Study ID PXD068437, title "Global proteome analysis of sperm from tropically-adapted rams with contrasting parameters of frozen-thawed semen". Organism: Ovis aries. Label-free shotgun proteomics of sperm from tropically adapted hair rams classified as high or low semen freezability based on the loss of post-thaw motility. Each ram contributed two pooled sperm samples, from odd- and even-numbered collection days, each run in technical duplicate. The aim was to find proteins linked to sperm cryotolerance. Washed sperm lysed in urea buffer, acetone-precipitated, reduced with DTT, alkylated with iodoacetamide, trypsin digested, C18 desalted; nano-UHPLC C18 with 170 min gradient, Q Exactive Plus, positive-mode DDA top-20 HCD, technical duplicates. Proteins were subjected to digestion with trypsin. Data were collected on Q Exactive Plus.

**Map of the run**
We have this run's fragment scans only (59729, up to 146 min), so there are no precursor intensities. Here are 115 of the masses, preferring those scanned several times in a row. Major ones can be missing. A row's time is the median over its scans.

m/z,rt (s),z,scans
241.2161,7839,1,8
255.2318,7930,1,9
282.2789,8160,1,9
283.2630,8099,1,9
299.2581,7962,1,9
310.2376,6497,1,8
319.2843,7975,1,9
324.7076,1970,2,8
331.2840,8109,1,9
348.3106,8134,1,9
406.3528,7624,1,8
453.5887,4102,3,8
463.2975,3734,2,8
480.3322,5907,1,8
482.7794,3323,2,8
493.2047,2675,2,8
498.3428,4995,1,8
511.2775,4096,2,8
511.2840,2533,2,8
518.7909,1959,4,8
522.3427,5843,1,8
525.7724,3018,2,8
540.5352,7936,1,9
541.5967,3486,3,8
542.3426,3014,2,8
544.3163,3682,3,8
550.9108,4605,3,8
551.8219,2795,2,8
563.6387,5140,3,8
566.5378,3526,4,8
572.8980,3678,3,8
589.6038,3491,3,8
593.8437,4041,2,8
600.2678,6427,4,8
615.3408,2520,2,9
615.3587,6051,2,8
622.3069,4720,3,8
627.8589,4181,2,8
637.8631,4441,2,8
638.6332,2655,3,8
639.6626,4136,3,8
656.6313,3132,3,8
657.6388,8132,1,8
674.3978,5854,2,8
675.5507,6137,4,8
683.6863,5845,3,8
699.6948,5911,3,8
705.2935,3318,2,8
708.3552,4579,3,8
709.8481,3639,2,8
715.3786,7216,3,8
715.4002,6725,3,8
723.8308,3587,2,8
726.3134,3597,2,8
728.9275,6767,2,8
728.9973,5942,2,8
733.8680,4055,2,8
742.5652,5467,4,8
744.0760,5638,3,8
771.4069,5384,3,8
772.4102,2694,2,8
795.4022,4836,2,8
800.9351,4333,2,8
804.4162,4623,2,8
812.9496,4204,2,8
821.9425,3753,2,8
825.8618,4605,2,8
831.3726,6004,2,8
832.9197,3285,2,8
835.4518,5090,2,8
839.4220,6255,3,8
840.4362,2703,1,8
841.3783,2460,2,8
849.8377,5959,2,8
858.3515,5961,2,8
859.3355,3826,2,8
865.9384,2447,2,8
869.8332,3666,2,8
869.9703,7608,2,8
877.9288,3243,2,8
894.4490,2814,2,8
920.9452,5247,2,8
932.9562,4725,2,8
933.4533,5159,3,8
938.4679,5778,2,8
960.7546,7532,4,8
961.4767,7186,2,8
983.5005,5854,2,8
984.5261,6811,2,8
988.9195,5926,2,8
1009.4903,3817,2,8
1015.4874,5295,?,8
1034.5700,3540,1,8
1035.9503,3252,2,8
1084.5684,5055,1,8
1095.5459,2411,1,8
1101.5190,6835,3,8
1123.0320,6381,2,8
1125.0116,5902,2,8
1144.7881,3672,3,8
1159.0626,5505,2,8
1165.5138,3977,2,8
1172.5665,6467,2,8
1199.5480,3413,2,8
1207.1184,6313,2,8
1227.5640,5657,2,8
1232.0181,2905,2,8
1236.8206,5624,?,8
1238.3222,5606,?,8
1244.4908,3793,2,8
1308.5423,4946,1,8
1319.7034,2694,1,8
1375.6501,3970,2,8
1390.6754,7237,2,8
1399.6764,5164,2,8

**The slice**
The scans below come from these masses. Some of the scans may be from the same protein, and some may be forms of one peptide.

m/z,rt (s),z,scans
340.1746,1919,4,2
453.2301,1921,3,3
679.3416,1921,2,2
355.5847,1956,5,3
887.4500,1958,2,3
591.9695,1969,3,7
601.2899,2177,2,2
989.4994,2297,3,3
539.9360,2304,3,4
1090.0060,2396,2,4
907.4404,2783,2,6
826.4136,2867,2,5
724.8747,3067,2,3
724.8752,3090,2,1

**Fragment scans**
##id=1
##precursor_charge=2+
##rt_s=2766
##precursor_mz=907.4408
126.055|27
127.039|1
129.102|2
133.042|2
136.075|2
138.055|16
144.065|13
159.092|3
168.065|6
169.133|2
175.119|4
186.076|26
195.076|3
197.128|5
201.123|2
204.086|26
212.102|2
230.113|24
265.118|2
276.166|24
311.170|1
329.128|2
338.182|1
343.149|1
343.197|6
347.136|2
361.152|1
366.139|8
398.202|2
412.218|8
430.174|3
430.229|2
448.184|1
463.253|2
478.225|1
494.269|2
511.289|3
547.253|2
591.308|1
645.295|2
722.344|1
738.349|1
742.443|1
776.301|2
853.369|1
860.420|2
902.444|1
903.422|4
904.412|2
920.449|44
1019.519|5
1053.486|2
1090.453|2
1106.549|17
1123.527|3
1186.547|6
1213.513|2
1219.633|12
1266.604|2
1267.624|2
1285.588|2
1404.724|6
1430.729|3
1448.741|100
Identified fragments: y1 +R at 175.12; y2 +T at 276.17; y4 +SD at 478.23; y5 +L at 591.31; y6 +M at 722.34; y8 +PT at 920.45; y9 +V at 1019.52; y10 +S at 1106.55; y11 +I at 1219.63; b2 +TQ at 230.11; b3 +I at 343.20; b4 +S at 430.23; y8-18 at 902.44; y8-17 at 903.42; b2-18 at 212.10; b4-18 at 412.22; b5-18 at 511.29; ox HexNAc fragment at 138.06; ox HexNAc fragment at 144.07; ox HexNAc-2H2O at 168.07; ox HexNAc-H2O at 186.08; ox HexNAc at 204.09; ox HexHexNAc at 366.14; Y0 at 1448.74; int. VP-28 at 169.13; int. VP at 197.13; int. IS at 201.12
Call: TQISVPTMLSDTR with O-linked sugar of composition HexNAc1Hex1 (+365.132 Da); the site is not settled (90%)
From: Leucine zipper protein 2 (LUZP2, A0AC11CNN8)

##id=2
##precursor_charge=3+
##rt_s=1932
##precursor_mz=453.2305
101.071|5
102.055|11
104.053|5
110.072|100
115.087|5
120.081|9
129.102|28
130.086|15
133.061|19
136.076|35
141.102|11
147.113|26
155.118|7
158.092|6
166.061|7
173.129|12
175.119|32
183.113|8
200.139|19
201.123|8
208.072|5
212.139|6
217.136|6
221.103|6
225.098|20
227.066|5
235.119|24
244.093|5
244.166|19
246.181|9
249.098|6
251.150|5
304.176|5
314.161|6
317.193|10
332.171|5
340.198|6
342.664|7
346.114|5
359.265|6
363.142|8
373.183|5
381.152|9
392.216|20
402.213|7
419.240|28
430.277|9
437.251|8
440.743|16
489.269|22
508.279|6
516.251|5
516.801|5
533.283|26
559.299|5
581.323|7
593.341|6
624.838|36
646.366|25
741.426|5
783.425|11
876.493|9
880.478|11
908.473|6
Identified fragments: y1 +R at 175.12; y3 +PF at 419.24; y4 +N at 533.28; y5 +L at 646.37; y6 +H at 783.43; y6(2+) at 392.22; y7 +P at 880.48; y7(2+) at 440.74; y8(2+) +P at 489.27; b2 +DQ at 244.09; b3 +H at 381.15; y1-17 at 158.09; y2-18 at 304.18; y3-17 at 402.21; y4-17 at 516.25; b2-17 at 227.07; b3-18 at 363.14; int. HP at 235.12; int. HL at 251.15; int. HPP at 332.17; int. PPHLN at 559.30; imm Q at 101.07; imm H at 110.07; imm F at 120.08
Call: DQHPPHLNPFR (99%)
From: Leucine zipper protein 2 (LUZP2, A0AC11CNN8)

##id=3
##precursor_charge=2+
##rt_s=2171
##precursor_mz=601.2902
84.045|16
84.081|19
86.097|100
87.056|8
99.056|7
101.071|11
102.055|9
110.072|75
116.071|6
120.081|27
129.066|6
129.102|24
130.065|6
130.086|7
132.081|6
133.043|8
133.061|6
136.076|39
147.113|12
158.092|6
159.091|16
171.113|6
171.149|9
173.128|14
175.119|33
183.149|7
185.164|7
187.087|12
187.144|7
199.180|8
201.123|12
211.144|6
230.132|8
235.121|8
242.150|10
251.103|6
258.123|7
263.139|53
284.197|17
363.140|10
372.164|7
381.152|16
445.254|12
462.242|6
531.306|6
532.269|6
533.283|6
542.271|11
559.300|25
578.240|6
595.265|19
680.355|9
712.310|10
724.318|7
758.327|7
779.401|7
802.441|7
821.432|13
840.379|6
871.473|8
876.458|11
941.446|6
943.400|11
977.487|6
Identified fragments: no assignments
Call: no confident match

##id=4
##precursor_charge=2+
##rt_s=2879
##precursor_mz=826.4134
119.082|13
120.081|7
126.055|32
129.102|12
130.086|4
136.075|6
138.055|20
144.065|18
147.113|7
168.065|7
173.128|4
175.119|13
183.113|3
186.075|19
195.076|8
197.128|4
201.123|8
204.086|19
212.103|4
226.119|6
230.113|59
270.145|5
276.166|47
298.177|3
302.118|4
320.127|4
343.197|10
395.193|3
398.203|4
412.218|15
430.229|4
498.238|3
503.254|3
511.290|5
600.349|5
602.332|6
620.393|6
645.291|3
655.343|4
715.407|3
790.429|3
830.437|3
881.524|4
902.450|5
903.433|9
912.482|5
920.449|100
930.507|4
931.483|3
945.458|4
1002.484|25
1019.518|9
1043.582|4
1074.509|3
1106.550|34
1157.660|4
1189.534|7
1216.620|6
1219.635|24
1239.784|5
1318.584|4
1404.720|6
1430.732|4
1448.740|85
Identified fragments: y1 +R at 175.12; y2 +T at 276.17; y8 at 920.45; y9 +V at 1019.52; y10 +S at 1106.55; y11 +I at 1219.64; b2 +TQ at 230.11; b3 +I at 343.20; b4 +S at 430.23; y9-17 at 1002.48; b2-18 at 212.10; b4-18 at 412.22; b5-18 at 511.29; ox HexNAc fragment at 138.06; ox HexNAc fragment at 144.07; ox HexNAc-2H2O at 168.07; ox HexNAc-H2O at 186.08; ox HexNAc at 204.09; Y0 at 1448.74; int. IS-28 at 173.13; int. IS-18 at 183.11; int. VP at 197.13; int. IS at 201.12; int. VPT at 298.18; int. PTMLSD at 645.29
Call: TQISVPTMLSDTR with O-linked sugar of composition HexNAc1 (+203.079 Da); the site is not settled (90%)
From: Leucine zipper protein 2 (LUZP2, A0AC11CNN8)

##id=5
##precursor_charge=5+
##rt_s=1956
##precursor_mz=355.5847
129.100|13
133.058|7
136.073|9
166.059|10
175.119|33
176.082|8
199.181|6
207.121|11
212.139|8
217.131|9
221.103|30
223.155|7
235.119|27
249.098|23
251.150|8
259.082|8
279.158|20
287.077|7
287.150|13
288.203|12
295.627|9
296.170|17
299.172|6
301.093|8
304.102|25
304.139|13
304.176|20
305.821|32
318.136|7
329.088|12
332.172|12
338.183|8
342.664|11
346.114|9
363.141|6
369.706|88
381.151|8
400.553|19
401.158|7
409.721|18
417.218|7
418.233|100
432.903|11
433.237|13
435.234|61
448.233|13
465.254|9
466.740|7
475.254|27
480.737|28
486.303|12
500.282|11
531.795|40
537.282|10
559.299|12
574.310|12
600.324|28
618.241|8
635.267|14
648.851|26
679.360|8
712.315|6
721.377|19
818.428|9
Against scan 2, the neutral mass is about 416.22 Da heavier. Recurring here: scan 2's b3 and y1. Shifted by that mass, divided by the ion's charge: scan 2's y6(2+) to 600.32 (y9(2+) here), y7(2+) to 648.85 (y10(2+) here).
Identified fragments: y1 +R at 175.12; y2 +Y at 338.18; y3 +P at 435.23; y4(2+) +R at 296.17; y5(2+) +F at 369.71; y6(2+) +P at 418.23; y6(3+) at 279.16; y7(2+) +N at 475.25; y8(2+) +L at 531.80; y9(2+) +H at 600.32; y9(3+) at 400.55; y10(2+) +P at 648.85; y10(3+) at 432.90; y11(3+) +P at 465.25; b3 +DQH at 381.15; b6 +PPH at 712.32; y4-17 at 574.31; y5-17 at 721.38; y6-17 at 818.43; y6-17(2+) at 409.72; y7-17(2+) at 466.74; b3-18 at 363.14; int. HL-28 at 223.16; int. HP at 235.12; int. HL at 251.15; int. FR at 304.18; int. HPP at 332.17; int. PPHLN at 559.30; imm Y at 136.07; y10(3+) M+1 at 433.24
Call: DQHPPHLNPFRPYR (99%)
From: Leucine zipper protein 2 (LUZP2, A0AC11CNN8)

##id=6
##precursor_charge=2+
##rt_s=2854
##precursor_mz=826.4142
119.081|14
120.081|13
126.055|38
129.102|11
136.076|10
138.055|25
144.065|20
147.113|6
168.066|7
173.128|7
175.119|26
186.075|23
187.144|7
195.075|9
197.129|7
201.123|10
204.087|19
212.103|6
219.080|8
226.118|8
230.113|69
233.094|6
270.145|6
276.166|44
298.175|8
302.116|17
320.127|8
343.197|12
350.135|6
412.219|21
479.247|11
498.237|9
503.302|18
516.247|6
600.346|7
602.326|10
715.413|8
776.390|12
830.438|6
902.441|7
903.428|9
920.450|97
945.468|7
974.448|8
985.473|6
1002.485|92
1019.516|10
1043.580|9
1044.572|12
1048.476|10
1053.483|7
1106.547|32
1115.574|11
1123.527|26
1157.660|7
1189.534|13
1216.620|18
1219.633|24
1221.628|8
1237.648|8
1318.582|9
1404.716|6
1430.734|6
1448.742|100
Identified fragments: y1 +R at 175.12; y2 +T at 276.17; y8 at 920.45; y9 +V at 1019.52; y10 +S at 1106.55; y11 +I at 1219.63; b2 +TQ at 230.11; b3 +I at 343.20; y8-18 at 902.44; y8-17 at 903.43; y9-17 at 1002.49; b2-18 at 212.10; b4-18 at 412.22; ox HexNAc fragment at 138.06; ox HexNAc fragment at 144.07; ox HexNAc-2H2O at 168.07; ox HexNAc-H2O at 186.08; ox HexNAc at 204.09; Y0 at 1448.74; int. IS-28 at 173.13; int. VP at 197.13; int. IS at 201.12; int. TM at 233.09; int. VPT at 298.18
Call: TQISVPTMLSDTR + O-linked sugar of composition HexNAc1 (+203.079 Da) (site open) (90%)
From: Leucine zipper protein 2 (LUZP2, A0AC11CNN8)

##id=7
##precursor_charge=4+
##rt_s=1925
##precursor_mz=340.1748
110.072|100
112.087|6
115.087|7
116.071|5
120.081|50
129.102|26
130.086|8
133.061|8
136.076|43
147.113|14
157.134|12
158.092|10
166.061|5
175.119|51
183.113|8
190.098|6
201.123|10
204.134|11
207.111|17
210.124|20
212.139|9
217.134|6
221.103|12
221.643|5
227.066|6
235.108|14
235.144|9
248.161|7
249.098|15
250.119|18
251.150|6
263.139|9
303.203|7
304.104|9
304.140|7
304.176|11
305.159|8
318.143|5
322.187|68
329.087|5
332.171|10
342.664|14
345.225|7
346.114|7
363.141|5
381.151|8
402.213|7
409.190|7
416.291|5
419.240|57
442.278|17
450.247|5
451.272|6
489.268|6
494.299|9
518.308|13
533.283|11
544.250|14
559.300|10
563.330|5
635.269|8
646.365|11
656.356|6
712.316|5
The same neutral mass as scan 2, at another charge and at about the same time. Recurring here: that scan's b3, y1, y3, y4, y5 and y8(2+).
Identified fragments: y1 +R at 175.12; y2 +F at 322.19; y3 +P at 419.24; y3(2+) at 210.12; y4 +N at 533.28; y5 +L at 646.37; y8(2+) +PPH at 489.27; b3 +DQH at 381.15; b6 +PPH at 712.32; y1-17 at 158.09; y2-18 at 304.18; y2-17 at 305.16; y3-17 at 402.21; b2-17 at 227.07; b3-18 at 363.14; int. HL at 251.15; int. HPP at 332.17; int. PPHLN at 559.30; imm H at 110.07; imm R-17 at 112.09; imm F at 120.08
Call: DQHPPHLNPFR (99%)
From: Leucine zipper protein 2 (LUZP2, A0AC11CNN8)

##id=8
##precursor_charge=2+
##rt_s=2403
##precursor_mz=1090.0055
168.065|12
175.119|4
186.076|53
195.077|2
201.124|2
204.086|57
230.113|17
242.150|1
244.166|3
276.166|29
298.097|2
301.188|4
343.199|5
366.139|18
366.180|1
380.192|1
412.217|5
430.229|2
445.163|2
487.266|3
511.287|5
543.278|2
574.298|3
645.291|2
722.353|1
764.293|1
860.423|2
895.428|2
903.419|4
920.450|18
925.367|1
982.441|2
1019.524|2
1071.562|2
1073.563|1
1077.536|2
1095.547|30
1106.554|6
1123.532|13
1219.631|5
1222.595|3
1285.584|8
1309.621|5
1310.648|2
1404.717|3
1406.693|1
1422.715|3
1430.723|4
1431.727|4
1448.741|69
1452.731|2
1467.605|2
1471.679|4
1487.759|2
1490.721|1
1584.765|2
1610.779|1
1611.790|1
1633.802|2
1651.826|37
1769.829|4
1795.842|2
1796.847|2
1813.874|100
Identified fragments: y1 +R at 175.12; y2 +T at 276.17; y6 at 722.35; y8 +PT at 920.45; y9 +V at 1019.52; y10 +S at 1106.55; y11 +I at 1219.63; b2 +TQ at 230.11; b3 +I at 343.20; b4 +S at 430.23; y8-17 at 903.42; b4-18 at 412.22; b5-18 at 511.29; ox HexNAc-2H2O at 168.07; ox HexNAc-H2O at 186.08; ox HexNAc at 204.09; ox HexHexNAc at 366.14; Y0 at 1448.74; Y1 at 1651.83; int. IS at 201.12; int. QI at 242.15; int. PTMLSD at 645.29
Call: TQISVPTMLSDTR, carrying O-linked sugar of composition HexNAc2Hex2 (+730.264 Da) at an undetermined site (90%)
From: Leucine zipper protein 2 (LUZP2, A0AC11CNN8)

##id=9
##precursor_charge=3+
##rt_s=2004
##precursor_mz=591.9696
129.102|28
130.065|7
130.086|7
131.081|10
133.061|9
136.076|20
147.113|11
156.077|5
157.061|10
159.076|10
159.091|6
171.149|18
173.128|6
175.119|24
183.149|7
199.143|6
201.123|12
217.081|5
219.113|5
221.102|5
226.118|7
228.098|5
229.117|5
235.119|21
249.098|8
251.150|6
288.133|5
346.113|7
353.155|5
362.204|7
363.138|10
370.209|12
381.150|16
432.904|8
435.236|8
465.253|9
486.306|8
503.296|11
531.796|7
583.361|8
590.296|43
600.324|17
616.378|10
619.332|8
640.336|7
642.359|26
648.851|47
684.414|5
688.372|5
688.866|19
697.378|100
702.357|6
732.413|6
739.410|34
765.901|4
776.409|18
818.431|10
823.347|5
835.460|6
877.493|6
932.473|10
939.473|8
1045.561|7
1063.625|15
Same neutral mass as scan 5, in a different charge state. Shared peaks include scan 5's b3, y1, y3, y8(2+), y9(2+), y10(2+) and y11(3+).
Identified fragments: y1 +R at 175.12; y3 +PY at 435.24; y6 +PFR at 835.46; y8(2+) +LN at 531.80; y9(2+) +H at 600.32; y10(2+) +P at 648.85; y11(2+) +P at 697.38; y11(3+) at 465.25; y12(2+) +H at 765.90; b3 +DQH at 381.15; b5(2+) +PP at 288.13; y6-17 at 818.43; y7-17 at 932.47; y8-17 at 1045.56; y10-17(2+) at 640.34; y11-17(2+) at 688.87; b3-18 at 363.14; a3 at 353.16; imm Y at 136.08
Call: DQHPPHLNPFRPYR (99%)
From: Leucine zipper protein 2 (LUZP2, A0AC11CNN8)

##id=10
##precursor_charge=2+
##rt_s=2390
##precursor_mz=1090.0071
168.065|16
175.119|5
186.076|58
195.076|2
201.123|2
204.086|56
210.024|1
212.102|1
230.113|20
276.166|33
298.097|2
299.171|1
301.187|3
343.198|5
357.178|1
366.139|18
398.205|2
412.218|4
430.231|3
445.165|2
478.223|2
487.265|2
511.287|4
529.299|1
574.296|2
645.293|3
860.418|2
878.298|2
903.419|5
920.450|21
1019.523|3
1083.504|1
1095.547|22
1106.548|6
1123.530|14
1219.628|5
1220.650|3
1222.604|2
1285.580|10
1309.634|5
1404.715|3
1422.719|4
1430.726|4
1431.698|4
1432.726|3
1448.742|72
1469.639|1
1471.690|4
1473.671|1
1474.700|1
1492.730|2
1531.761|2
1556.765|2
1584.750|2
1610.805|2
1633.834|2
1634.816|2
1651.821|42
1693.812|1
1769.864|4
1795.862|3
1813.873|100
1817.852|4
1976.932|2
Identified fragments: y1 +R at 175.12; y2 +T at 276.17; y4 +SD at 478.22; y8 at 920.45; y9 +V at 1019.52; y10 +S at 1106.55; y11 +I at 1219.63; b2 +TQ at 230.11; b3 +I at 343.20; b4 +S at 430.23; b5 +V at 529.30; y8-17 at 903.42; b2-18 at 212.10; b4-18 at 412.22; b5-18 at 511.29; ox HexNAc-2H2O at 168.07; ox HexNAc-H2O at 186.08; ox HexNAc at 204.09; ox HexHexNAc at 366.14; Y0 at 1448.74; Y1 at 1651.82; int. IS at 201.12; int. PTMLSD at 645.29
Call: TQISVPTMLSDTR, carrying O-linked sugar of composition HexNAc2Hex2 (+730.264 Da) at an undetermined site (90%)
From: Leucine zipper protein 2 (LUZP2, A0AC11CNN8)

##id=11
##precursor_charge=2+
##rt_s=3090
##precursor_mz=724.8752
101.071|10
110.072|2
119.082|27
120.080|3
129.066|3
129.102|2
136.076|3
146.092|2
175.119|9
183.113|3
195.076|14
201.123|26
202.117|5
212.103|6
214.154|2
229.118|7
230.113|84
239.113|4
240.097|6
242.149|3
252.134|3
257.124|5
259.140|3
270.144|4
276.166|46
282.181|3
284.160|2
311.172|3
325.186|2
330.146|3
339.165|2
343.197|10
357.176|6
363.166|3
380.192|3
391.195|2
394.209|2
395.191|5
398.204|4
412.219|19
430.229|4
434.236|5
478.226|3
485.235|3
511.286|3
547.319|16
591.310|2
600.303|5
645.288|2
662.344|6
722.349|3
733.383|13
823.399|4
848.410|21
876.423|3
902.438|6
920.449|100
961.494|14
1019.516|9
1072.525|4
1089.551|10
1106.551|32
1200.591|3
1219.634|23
Identified fragments: y1 +R at 175.12; y2 +T at 276.17; y3 +D at 391.20; y4 +S at 478.23; y5 +L at 591.31; y6 +M at 722.35; y7 +T at 823.40; y8 +P at 920.45; y9 +V at 1019.52; y10 +S at 1106.55; y11 +I at 1219.63; b2 +TQ at 230.11; b3 +I at 343.20; b4 +S at 430.23; y2-17 at 259.14; y8-18 at 902.44; b2-18 at 212.10; b3-18 at 325.19; b4-18 at 412.22; b5-18 at 511.29; a2 at 202.12; int. IS-18 at 183.11; int. IS at 201.12; int. QI-28 at 214.15; int. QI at 242.15; int. SVP at 284.16; int. PTM at 330.15; int. PTMLSD at 645.29; imm Q at 101.07
Call: TQISVPTMLSDTR (99%)
From: Leucine zipper protein 2 (LUZP2, A0AC11CNN8)

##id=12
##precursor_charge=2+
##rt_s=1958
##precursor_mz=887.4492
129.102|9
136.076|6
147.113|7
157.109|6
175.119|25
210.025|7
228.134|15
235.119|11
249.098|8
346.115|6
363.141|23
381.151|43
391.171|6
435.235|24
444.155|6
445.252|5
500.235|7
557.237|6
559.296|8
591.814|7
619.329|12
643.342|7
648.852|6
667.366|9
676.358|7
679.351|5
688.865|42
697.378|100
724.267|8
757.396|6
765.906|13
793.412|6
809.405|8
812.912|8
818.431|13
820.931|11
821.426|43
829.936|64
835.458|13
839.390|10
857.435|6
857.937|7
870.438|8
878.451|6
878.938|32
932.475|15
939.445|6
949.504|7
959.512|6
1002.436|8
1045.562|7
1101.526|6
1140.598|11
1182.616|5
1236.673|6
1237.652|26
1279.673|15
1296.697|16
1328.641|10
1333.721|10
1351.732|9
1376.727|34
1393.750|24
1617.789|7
The same neutral mass as scan 9, at another charge. Shared peaks include that scan's b3, y1, y3, y6, y10(2+), y11(2+) and y12(2+).
Identified fragments: y1 +R at 175.12; y3 +PY at 435.24; y6 +PFR at 835.46; y7 +N at 949.50; y10 +PHL at 1296.70; y10(2+) at 648.85; y11 +P at 1393.75; y11(2+) at 697.38; y12(2+) +H at 765.91; y13(2+) +Q at 829.94; b3 +DQH at 381.15; b8 at 939.45; y1-18 at 157.11; y6-17 at 818.43; y7-17 at 932.48; y8-17 at 1045.56; y9-17 at 1182.62; y9-17(2+) at 591.81; y10-17 at 1279.67; y11-17 at 1376.73; y11-17(2+) at 688.87; y12-17(2+) at 757.40; y13-17(2+) at 821.43; b3-18 at 363.14; parent-18(2+) at 878.45; parent-17(2+) at 878.94; int. LN at 228.13; int. HP at 235.12; int. PPHLN at 559.30; imm Y at 136.08
Call: DQHPPHLNPFRPYR (99%)
From: Leucine zipper protein 2 (LUZP2, A0AC11CNN8)

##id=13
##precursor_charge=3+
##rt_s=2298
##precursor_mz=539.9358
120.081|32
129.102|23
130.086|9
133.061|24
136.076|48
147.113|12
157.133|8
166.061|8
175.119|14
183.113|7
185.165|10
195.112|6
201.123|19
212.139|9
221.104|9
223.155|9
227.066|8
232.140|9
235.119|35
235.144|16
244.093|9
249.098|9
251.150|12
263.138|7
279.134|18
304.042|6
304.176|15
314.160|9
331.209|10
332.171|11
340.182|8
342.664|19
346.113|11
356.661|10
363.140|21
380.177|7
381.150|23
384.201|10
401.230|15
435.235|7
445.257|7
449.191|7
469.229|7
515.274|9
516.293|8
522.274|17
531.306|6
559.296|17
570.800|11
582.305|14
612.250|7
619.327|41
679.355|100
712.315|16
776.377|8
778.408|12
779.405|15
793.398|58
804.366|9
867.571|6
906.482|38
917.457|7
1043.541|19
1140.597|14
Compared with scan 12, this peptide measures about 156.10 Da lighter. The peaks in common include scan 12's b3. Moved by the same mass, divided by the ion's charge: that scan's y3 to 279.13 (y2 here), y6 to 679.36 (y5 here), y7 to 793.40 (y6 here), y10 to 1140.60 (y9 here), y10(2+) to 570.80 (y9(2+) here).
Identified fragments: y2 +PY at 279.13; y3 +R at 435.24; y4 +F at 582.31; y5 +P at 679.36; y5(2+) at 340.18; y6 +N at 793.40; y7 +L at 906.48; y8 +H at 1043.54; y8(2+) at 522.27; y9 +P at 1140.60; y9(2+) at 570.80; y10(2+) +P at 619.33; b2 +DQ at 244.09; b3 +H at 381.15; b6 +PPH at 712.32; b6(2+) at 356.66; y6-17 at 776.38; b2-17 at 227.07; b3-18 at 363.14; int. PP at 195.11; int. HL-28 at 223.16; int. HP at 235.12; int. HL at 251.15; int. FR at 304.18; int. HPP at 332.17; int. PFR at 401.23; int. PPHL at 445.26; int. HPPH at 469.23; int. NPFR at 515.27; int. PPHLN at 559.30; imm F at 120.08; imm Y at 136.08
Call: DQHPPHLNPFRPY (99%)
From: Leucine zipper protein 2 (LUZP2, A0AC11CNN8)

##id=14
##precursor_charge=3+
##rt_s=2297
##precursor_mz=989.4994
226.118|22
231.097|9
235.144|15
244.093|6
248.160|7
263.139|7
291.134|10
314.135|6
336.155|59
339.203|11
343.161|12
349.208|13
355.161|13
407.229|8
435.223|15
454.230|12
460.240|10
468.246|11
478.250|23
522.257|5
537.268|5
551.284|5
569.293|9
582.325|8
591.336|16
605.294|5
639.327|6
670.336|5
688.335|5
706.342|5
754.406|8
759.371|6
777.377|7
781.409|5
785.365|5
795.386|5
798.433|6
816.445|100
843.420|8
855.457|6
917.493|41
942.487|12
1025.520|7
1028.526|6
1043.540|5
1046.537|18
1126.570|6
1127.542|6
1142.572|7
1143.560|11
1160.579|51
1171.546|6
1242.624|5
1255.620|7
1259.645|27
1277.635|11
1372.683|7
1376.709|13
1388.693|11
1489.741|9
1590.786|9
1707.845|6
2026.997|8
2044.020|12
Identified fragments: y2 +TK at 248.16; y3 +T at 349.21; y4 +E at 478.25; y5 +I at 591.34; y7 +PQ at 816.45; y8 +T at 917.49; y9 +E at 1046.54; y10 +N at 1160.58; y11 +V at 1259.65; y12 +E at 1388.69; y13 +T at 1489.74; y14 +T at 1590.79; y18 at 2044.02; b3 +TAY at 336.16; b4 +V at 435.22; b5 +S at 522.26; b8 +TTA at 795.39; b12 at 1277.64; b12(2+) at 639.33; b13 +V at 1376.71; b16 +TTE at 1707.85; y4-18 at 460.24; y7-18 at 798.43; y9-18 at 1028.53; y10-18 at 1142.57; y10-17 at 1143.56; y11-17 at 1242.62; y18-17 at 2027.00; b6-18 at 605.29; b7-18 at 706.34; b8-18 at 777.38; a4 at 407.23; int. PQ at 226.12; int. TE at 231.10; int. YV-28 at 235.14; int. NE at 244.09; int. YV at 263.14; int. PQI at 339.20; int. EVN at 343.16; int. PQE at 355.16; int. PQEV at 454.23; int. PQIE at 468.25; int. PQIET at 569.29; int. PQIETT at 670.34
Call: TAYVSTTAKPQEVTTEVNETPQIETTK (99%)
From: Leucine zipper protein 2 (LUZP2, A0AC11CNN8)

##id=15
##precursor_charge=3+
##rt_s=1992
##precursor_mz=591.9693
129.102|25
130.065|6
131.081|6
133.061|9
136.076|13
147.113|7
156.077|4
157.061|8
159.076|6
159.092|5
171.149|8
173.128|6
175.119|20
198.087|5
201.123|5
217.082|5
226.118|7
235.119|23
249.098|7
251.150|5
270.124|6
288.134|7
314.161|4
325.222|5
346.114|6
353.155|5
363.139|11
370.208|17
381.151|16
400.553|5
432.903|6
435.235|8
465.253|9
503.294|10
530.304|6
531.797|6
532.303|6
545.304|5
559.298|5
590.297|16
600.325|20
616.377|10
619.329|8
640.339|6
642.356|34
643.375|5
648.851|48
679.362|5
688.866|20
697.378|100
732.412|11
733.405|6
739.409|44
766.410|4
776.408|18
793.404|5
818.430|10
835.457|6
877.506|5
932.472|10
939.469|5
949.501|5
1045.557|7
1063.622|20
The same precursor as scan 9 and at about the same time. Shared peaks include that scan's y1, y3, y6, y8(2+), y9(2+), y10(2+), y11(2+) and y11(3+).
Identified fragments: y1 +R at 175.12; y3 +PY at 435.24; y6 +PFR at 835.46; y7 +N at 949.50; y8(2+) +L at 531.80; y9(2+) +H at 600.33; y10(2+) +P at 648.85; y11(2+) +P at 697.38; y11(3+) at 465.25; b3 +DQH at 381.15; b5(2+) +PP at 288.13; y6-17 at 818.43; y7-17 at 932.47; y8-17 at 1045.56; y10-17(2+) at 640.34; y11-17(2+) at 688.87; b3-18 at 363.14; a3 at 353.16; int. HP at 235.12; int. HL at 251.15; int. PPHLN at 559.30; imm Y at 136.08; y8(2+) M+1 at 532.30
Call: DQHPPHLNPFRPYR (99%)
From: Leucine zipper protein 2 (LUZP2, A0AC11CNN8)

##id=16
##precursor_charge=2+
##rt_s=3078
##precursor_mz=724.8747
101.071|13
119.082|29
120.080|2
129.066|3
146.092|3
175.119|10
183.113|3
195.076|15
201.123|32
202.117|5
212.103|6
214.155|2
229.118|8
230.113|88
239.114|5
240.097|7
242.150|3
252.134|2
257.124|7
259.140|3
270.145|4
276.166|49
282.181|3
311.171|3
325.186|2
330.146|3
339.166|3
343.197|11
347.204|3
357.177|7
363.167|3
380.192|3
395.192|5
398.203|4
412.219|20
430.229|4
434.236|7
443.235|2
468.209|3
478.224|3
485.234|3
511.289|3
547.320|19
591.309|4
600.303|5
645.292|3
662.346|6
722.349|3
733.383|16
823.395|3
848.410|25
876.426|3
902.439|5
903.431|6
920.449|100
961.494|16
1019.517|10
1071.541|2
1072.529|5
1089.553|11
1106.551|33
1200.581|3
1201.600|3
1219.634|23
The same precursor as scan 11 and at about the same time. Recurring here: that scan's y4, y5, y6, y7, y8, y9, y10 and y11.
Identified fragments: y1 +R at 175.12; y2 +T at 276.17; y4 +SD at 478.22; y5 +L at 591.31; y6 +M at 722.35; y7 +T at 823.40; y8 +P at 920.45; y9 +V at 1019.52; y10 +S at 1106.55; y11 +I at 1219.63; b2 +TQ at 230.11; b3 +I at 343.20; b4 +S at 430.23; y2-17 at 259.14; y8-18 at 902.44; y8-17 at 903.43; b2-18 at 212.10; b3-18 at 325.19; b4-18 at 412.22; b5-18 at 511.29; a2 at 202.12; int. IS-18 at 183.11; int. IS at 201.12; int. QI-28 at 214.16; int. QI at 242.15; int. PTM at 330.15; int. PTML at 443.24; int. PTMLSD at 645.29; imm Q at 101.07
Call: TQISVPTMLSDTR (99%)
From: Leucine zipper protein 2 (LUZP2, A0AC11CNN8)

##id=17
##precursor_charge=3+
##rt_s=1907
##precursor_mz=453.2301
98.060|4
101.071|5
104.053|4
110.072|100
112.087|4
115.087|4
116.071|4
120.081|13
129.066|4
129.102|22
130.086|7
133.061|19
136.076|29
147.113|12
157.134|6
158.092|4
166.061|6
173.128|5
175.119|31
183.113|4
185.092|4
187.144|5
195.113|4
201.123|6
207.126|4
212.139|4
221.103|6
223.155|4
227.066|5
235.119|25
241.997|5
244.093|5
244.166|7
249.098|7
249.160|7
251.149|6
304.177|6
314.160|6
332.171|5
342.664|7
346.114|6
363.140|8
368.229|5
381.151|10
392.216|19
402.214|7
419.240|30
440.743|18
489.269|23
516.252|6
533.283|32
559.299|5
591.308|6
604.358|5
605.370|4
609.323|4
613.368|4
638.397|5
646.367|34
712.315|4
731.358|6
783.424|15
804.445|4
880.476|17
The same precursor as scan 2 and at about the same time. Recurring here: scan 2's y3, y4, y5, y6, y6(2+), y7, y7(2+) and y8(2+).
Identified fragments: y1 +R at 175.12; y3 +PF at 419.24; y4 +N at 533.28; y5 +L at 646.37; y6 +H at 783.42; y6(2+) at 392.22; y7 +P at 880.48; y7(2+) at 440.74; y8(2+) +P at 489.27; b2 +DQ at 244.09; b3 +H at 381.15; b6 +PPH at 712.32; y1-17 at 158.09; y2-18 at 304.18; y3-17 at 402.21; y4-17 at 516.25; b2-17 at 227.07; b3-18 at 363.14; int. PP at 195.11; int. HP-28 at 207.13; int. HL-28 at 223.16; int. HP at 235.12; int. HL at 251.15; int. HPP at 332.17; int. PPHLN at 559.30; imm Q at 101.07; imm H at 110.07; imm R-17 at 112.09; imm F at 120.08
Call: DQHPPHLNPFR (99%)
From: Leucine zipper protein 2 (LUZP2, A0AC11CNN8)

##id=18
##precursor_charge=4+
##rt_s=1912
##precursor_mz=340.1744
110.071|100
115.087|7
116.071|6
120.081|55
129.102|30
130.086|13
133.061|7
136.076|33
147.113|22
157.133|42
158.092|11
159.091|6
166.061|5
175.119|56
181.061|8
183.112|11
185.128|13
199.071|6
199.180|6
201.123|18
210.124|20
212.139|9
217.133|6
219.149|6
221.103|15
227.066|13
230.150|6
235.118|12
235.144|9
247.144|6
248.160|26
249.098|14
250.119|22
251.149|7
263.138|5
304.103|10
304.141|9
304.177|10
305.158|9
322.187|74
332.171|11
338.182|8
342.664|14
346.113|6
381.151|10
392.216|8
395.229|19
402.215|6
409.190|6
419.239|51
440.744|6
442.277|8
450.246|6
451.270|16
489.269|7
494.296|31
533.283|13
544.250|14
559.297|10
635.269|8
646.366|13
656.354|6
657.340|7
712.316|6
The same neutral mass as scan 17, at another charge and at about the same time. Recurring here: scan 17's b6, y1, y3, y4, y5, y6(2+), y7(2+) and y8(2+).
Identified fragments: y1 +R at 175.12; y2 +F at 322.19; y3 +P at 419.24; y3(2+) at 210.12; y4 +N at 533.28; y5 +L at 646.37; y6(2+) +H at 392.22; y7(2+) +P at 440.74; y8(2+) +P at 489.27; b3 +DQH at 381.15; b6 +PPH at 712.32; y1-17 at 158.09; y2-18 at 304.18; y2-17 at 305.16; y3-17 at 402.22; b2-17 at 227.07; int. HP at 235.12; int. HL at 251.15; int. HPP at 332.17; int. PPHLN at 559.30; int. PPHLNP at 656.35; imm H at 110.07; imm F at 120.08
Call: DQHPPHLNPFR (99%)
From: Leucine zipper protein 2 (LUZP2, A0AC11CNN8)

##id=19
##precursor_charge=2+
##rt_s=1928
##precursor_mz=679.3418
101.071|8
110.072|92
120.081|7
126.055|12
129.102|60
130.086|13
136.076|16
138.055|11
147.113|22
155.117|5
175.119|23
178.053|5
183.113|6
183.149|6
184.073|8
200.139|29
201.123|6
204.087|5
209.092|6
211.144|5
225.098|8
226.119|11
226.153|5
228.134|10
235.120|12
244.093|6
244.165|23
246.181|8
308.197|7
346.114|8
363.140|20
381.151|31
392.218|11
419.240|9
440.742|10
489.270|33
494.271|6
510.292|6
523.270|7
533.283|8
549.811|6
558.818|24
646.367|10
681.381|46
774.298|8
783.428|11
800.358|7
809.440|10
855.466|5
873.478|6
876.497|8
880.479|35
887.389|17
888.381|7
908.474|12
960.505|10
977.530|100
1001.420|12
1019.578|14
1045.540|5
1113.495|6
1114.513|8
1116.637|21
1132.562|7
The same neutral mass as scan 18, in a different charge state and at about the same time. Recurring here: scan 18's b3, y1, y3, y4, y5, y6(2+), y7(2+) and y8(2+).
Identified fragments: y1 +R at 175.12; y3 +PF at 419.24; y4 +N at 533.28; y5 +L at 646.37; y6 +H at 783.43; y6(2+) at 392.22; y7 +P at 880.48; y7(2+) at 440.74; y8 +P at 977.53; y8(2+) at 489.27; b2 +DQ at 244.09; b3 +H at 381.15; y8-17 at 960.51; b3-18 at 363.14; int. LN-28 at 200.14; int. LN at 228.13; int. HP at 235.12; imm Q at 101.07; imm H at 110.07; imm F at 120.08
Call: DQHPPHLNPFR (99%)
From: Leucine zipper protein 2 (LUZP2, A0AC11CNN8)

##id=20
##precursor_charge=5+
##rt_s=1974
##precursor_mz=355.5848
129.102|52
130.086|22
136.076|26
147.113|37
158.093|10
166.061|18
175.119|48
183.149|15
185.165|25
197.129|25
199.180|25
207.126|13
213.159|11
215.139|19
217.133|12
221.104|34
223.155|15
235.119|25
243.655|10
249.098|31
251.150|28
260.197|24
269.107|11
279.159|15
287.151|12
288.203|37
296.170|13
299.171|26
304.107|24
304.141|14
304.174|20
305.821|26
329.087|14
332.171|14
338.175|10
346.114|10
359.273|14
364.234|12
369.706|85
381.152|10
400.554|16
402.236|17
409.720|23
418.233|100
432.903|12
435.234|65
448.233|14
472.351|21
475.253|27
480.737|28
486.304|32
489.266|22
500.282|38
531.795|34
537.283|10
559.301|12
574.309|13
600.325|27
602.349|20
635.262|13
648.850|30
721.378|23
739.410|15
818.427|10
Same precursor as scan 5 and at about the same time. Shared peaks include scan 5's y6(2+), y6(3+), y7(2+), y8(2+), y9(2+), y9(3+), y10(2+) and y10(3+).
Identified fragments: y1 +R at 175.12; y3 +PY at 435.23; y4(2+) +R at 296.17; y5(2+) +F at 369.71; y6(2+) +P at 418.23; y6(3+) at 279.16; y7(2+) +N at 475.25; y8(2+) +L at 531.80; y9(2+) +H at 600.33; y9(3+) at 400.55; y10(2+) +P at 648.85; y10(3+) at 432.90; b3 +DQH at 381.15; y1-17 at 158.09; y4-17 at 574.31; y5-17 at 721.38; y6-17 at 818.43; y6-17(2+) at 409.72; int. HPP at 332.17; int. PPHLN at 559.30; imm Y at 136.08
Call: DQHPPHLNPFRPYR (99%)
From: Leucine zipper protein 2 (LUZP2, A0AC11CNN8)

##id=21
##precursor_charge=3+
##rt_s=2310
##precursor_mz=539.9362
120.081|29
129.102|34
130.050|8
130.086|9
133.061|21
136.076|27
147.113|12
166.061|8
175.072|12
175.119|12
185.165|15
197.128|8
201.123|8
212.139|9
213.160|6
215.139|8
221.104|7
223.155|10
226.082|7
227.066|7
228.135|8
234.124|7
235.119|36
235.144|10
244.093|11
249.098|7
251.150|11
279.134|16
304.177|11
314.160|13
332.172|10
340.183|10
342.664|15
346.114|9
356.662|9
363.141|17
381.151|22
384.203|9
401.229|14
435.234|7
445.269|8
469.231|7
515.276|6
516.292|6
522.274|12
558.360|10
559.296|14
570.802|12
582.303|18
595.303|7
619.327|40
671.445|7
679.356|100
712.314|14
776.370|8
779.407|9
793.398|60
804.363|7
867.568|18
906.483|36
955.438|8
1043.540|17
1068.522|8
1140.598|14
Same precursor as scan 13 and at about the same time. Shared peaks include that scan's y5(2+), y6, y7, y8, y8(2+), y9, y9(2+) and y10(2+).
Identified fragments: y2 +PY at 279.13; y3 +R at 435.23; y4 +F at 582.30; y5 +P at 679.36; y5(2+) at 340.18; y6 +N at 793.40; y7 +L at 906.48; y8 +H at 1043.54; y8(2+) at 522.27; y9 +P at 1140.60; y9(2+) at 570.80; y10(2+) +P at 619.33; b2 +DQ at 244.09; b3 +H at 381.15; b6 +PPH at 712.31; b6(2+) at 356.66; y6-17 at 776.37; b2-18 at 226.08; b2-17 at 227.07; b3-18 at 363.14; int. HL-28 at 223.16; int. LN at 228.14; int. HP at 235.12; int. HL at 251.15; int. FR at 304.18; int. HPP at 332.17; int. PFR at 401.23; int. HPPH at 469.23; int. NPFR at 515.28; int. PPHLN at 559.30; imm F at 120.08; imm Y at 136.08
Call: DQHPPHLNPFRPY (99%)
From: Leucine zipper protein 2 (LUZP2, A0AC11CNN8)

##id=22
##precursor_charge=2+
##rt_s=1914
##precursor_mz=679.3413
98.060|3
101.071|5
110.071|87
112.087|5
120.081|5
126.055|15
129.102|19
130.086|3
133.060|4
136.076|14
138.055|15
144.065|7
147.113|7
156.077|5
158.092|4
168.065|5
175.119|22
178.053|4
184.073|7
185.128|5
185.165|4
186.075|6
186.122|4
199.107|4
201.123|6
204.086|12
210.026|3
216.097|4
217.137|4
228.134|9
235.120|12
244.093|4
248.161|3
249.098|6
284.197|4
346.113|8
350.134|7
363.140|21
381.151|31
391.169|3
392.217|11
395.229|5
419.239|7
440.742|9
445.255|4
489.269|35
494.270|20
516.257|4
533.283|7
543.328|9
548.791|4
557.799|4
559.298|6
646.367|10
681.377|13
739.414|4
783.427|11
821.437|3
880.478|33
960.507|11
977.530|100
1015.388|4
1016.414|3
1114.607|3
The same neutral mass as scan 17, at another charge and at about the same time. Recurring here: that scan's y3, y4, y5, y6, y6(2+), y7, y7(2+) and y8(2+).
Identified fragments: y1 +R at 175.12; y3 +PF at 419.24; y4 +N at 533.28; y5 +L at 646.37; y6 +H at 783.43; y6(2+) at 392.22; y7 +P at 880.48; y7(2+) at 440.74; y8 +P at 977.53; y8(2+) at 489.27; y9(2+) +H at 557.80; b2 +DQ at 244.09; b3 +H at 381.15; y1-17 at 158.09; y4-17 at 516.26; y8-17 at 960.51; b3-18 at 363.14; a2 at 216.10; int. LN at 228.13; int. HP at 235.12; int. PPHL at 445.26; int. PPHLN at 559.30; imm Q at 101.07; imm H at 110.07; imm R-17 at 112.09; imm F at 120.08
Call: DQHPPHLNPFR (99%)
From: Leucine zipper protein 2 (LUZP2, A0AC11CNN8)

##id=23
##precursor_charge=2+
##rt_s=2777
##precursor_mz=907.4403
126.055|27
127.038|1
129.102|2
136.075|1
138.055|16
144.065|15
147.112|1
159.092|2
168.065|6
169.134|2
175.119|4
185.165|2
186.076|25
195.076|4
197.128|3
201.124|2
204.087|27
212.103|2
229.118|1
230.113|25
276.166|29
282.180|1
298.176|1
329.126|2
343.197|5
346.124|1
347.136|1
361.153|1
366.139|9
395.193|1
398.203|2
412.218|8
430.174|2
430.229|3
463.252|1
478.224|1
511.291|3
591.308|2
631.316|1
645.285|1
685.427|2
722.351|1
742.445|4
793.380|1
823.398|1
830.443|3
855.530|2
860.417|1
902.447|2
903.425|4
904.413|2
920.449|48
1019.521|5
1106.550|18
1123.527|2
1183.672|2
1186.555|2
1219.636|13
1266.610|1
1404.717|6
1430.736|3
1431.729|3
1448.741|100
Identified fragments: y1 +R at 175.12; y2 +T at 276.17; y4 +SD at 478.22; y5 +L at 591.31; y6 +M at 722.35; y7 +T at 823.40; y8 +P at 920.45; y9 +V at 1019.52; y10 +S at 1106.55; y11 +I at 1219.64; b2 +TQ at 230.11; b3 +I at 343.20; b4 +S at 430.23; y8-18 at 902.45; y8-17 at 903.43; b2-18 at 212.10; b4-18 at 412.22; b5-18 at 511.29; ox HexNAc fragment at 138.06; ox HexNAc fragment at 144.07; ox HexNAc-2H2O at 168.07; ox HexNAc-H2O at 186.08; ox HexNAc at 204.09; ox HexHexNAc at 366.14; Y0 at 1448.74; int. VP-28 at 169.13; int. VP at 197.13; int. IS at 201.12; int. VPT at 298.18
Call: TQISVPTMLSDTR, carrying O-linked sugar of composition HexNAc1Hex1 (+365.132 Da) at an undetermined site (90%)
From: Leucine zipper protein 2 (LUZP2, A0AC11CNN8)

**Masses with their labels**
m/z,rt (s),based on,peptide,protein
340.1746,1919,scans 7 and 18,DQHPPHLNPFR,LUZP2
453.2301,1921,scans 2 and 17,DQHPPHLNPFR,LUZP2
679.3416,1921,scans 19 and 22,DQHPPHLNPFR,LUZP2
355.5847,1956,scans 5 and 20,DQHPPHLNPFRPYR,LUZP2
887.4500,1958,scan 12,DQHPPHLNPFRPYR,LUZP2
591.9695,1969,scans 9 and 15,DQHPPHLNPFRPYR,LUZP2
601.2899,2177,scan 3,unlabelled,-
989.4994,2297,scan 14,TAYVSTTAKPQEVTTEVNETPQIETTK,LUZP2
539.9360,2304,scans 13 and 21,DQHPPHLNPFRPY,LUZP2
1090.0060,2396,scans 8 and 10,"TQISVPTMLSDTR, carrying O-linked sugar of composition HexNAc2Hex2 (+730.264 Da) at an undetermined site",LUZP2
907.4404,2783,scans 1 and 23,"TQISVPTMLSDTR, carrying O-linked sugar of composition HexNAc1Hex1 (+365.132 Da) at an undetermined site",LUZP2
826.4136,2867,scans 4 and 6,"TQISVPTMLSDTR and O-linked sugar of composition HexNAc1 (+203.079 Da), position not fixed by the fragments",LUZP2
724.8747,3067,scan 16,TQISVPTMLSDTR,LUZP2
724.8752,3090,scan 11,TQISVPTMLSDTR,LUZP2

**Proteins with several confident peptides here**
- Scans 1, 2, 4, 5, 6, 7, 8, 9, 10, 11, 12, 13, 14, 15, 16, 17, 18, 19, 20, 21, 22 and 23: 5 peptides of Leucine zipper protein 2 (LUZP2, A0AC11CNN8). These scans cover residues 220-273 of its 350 residues.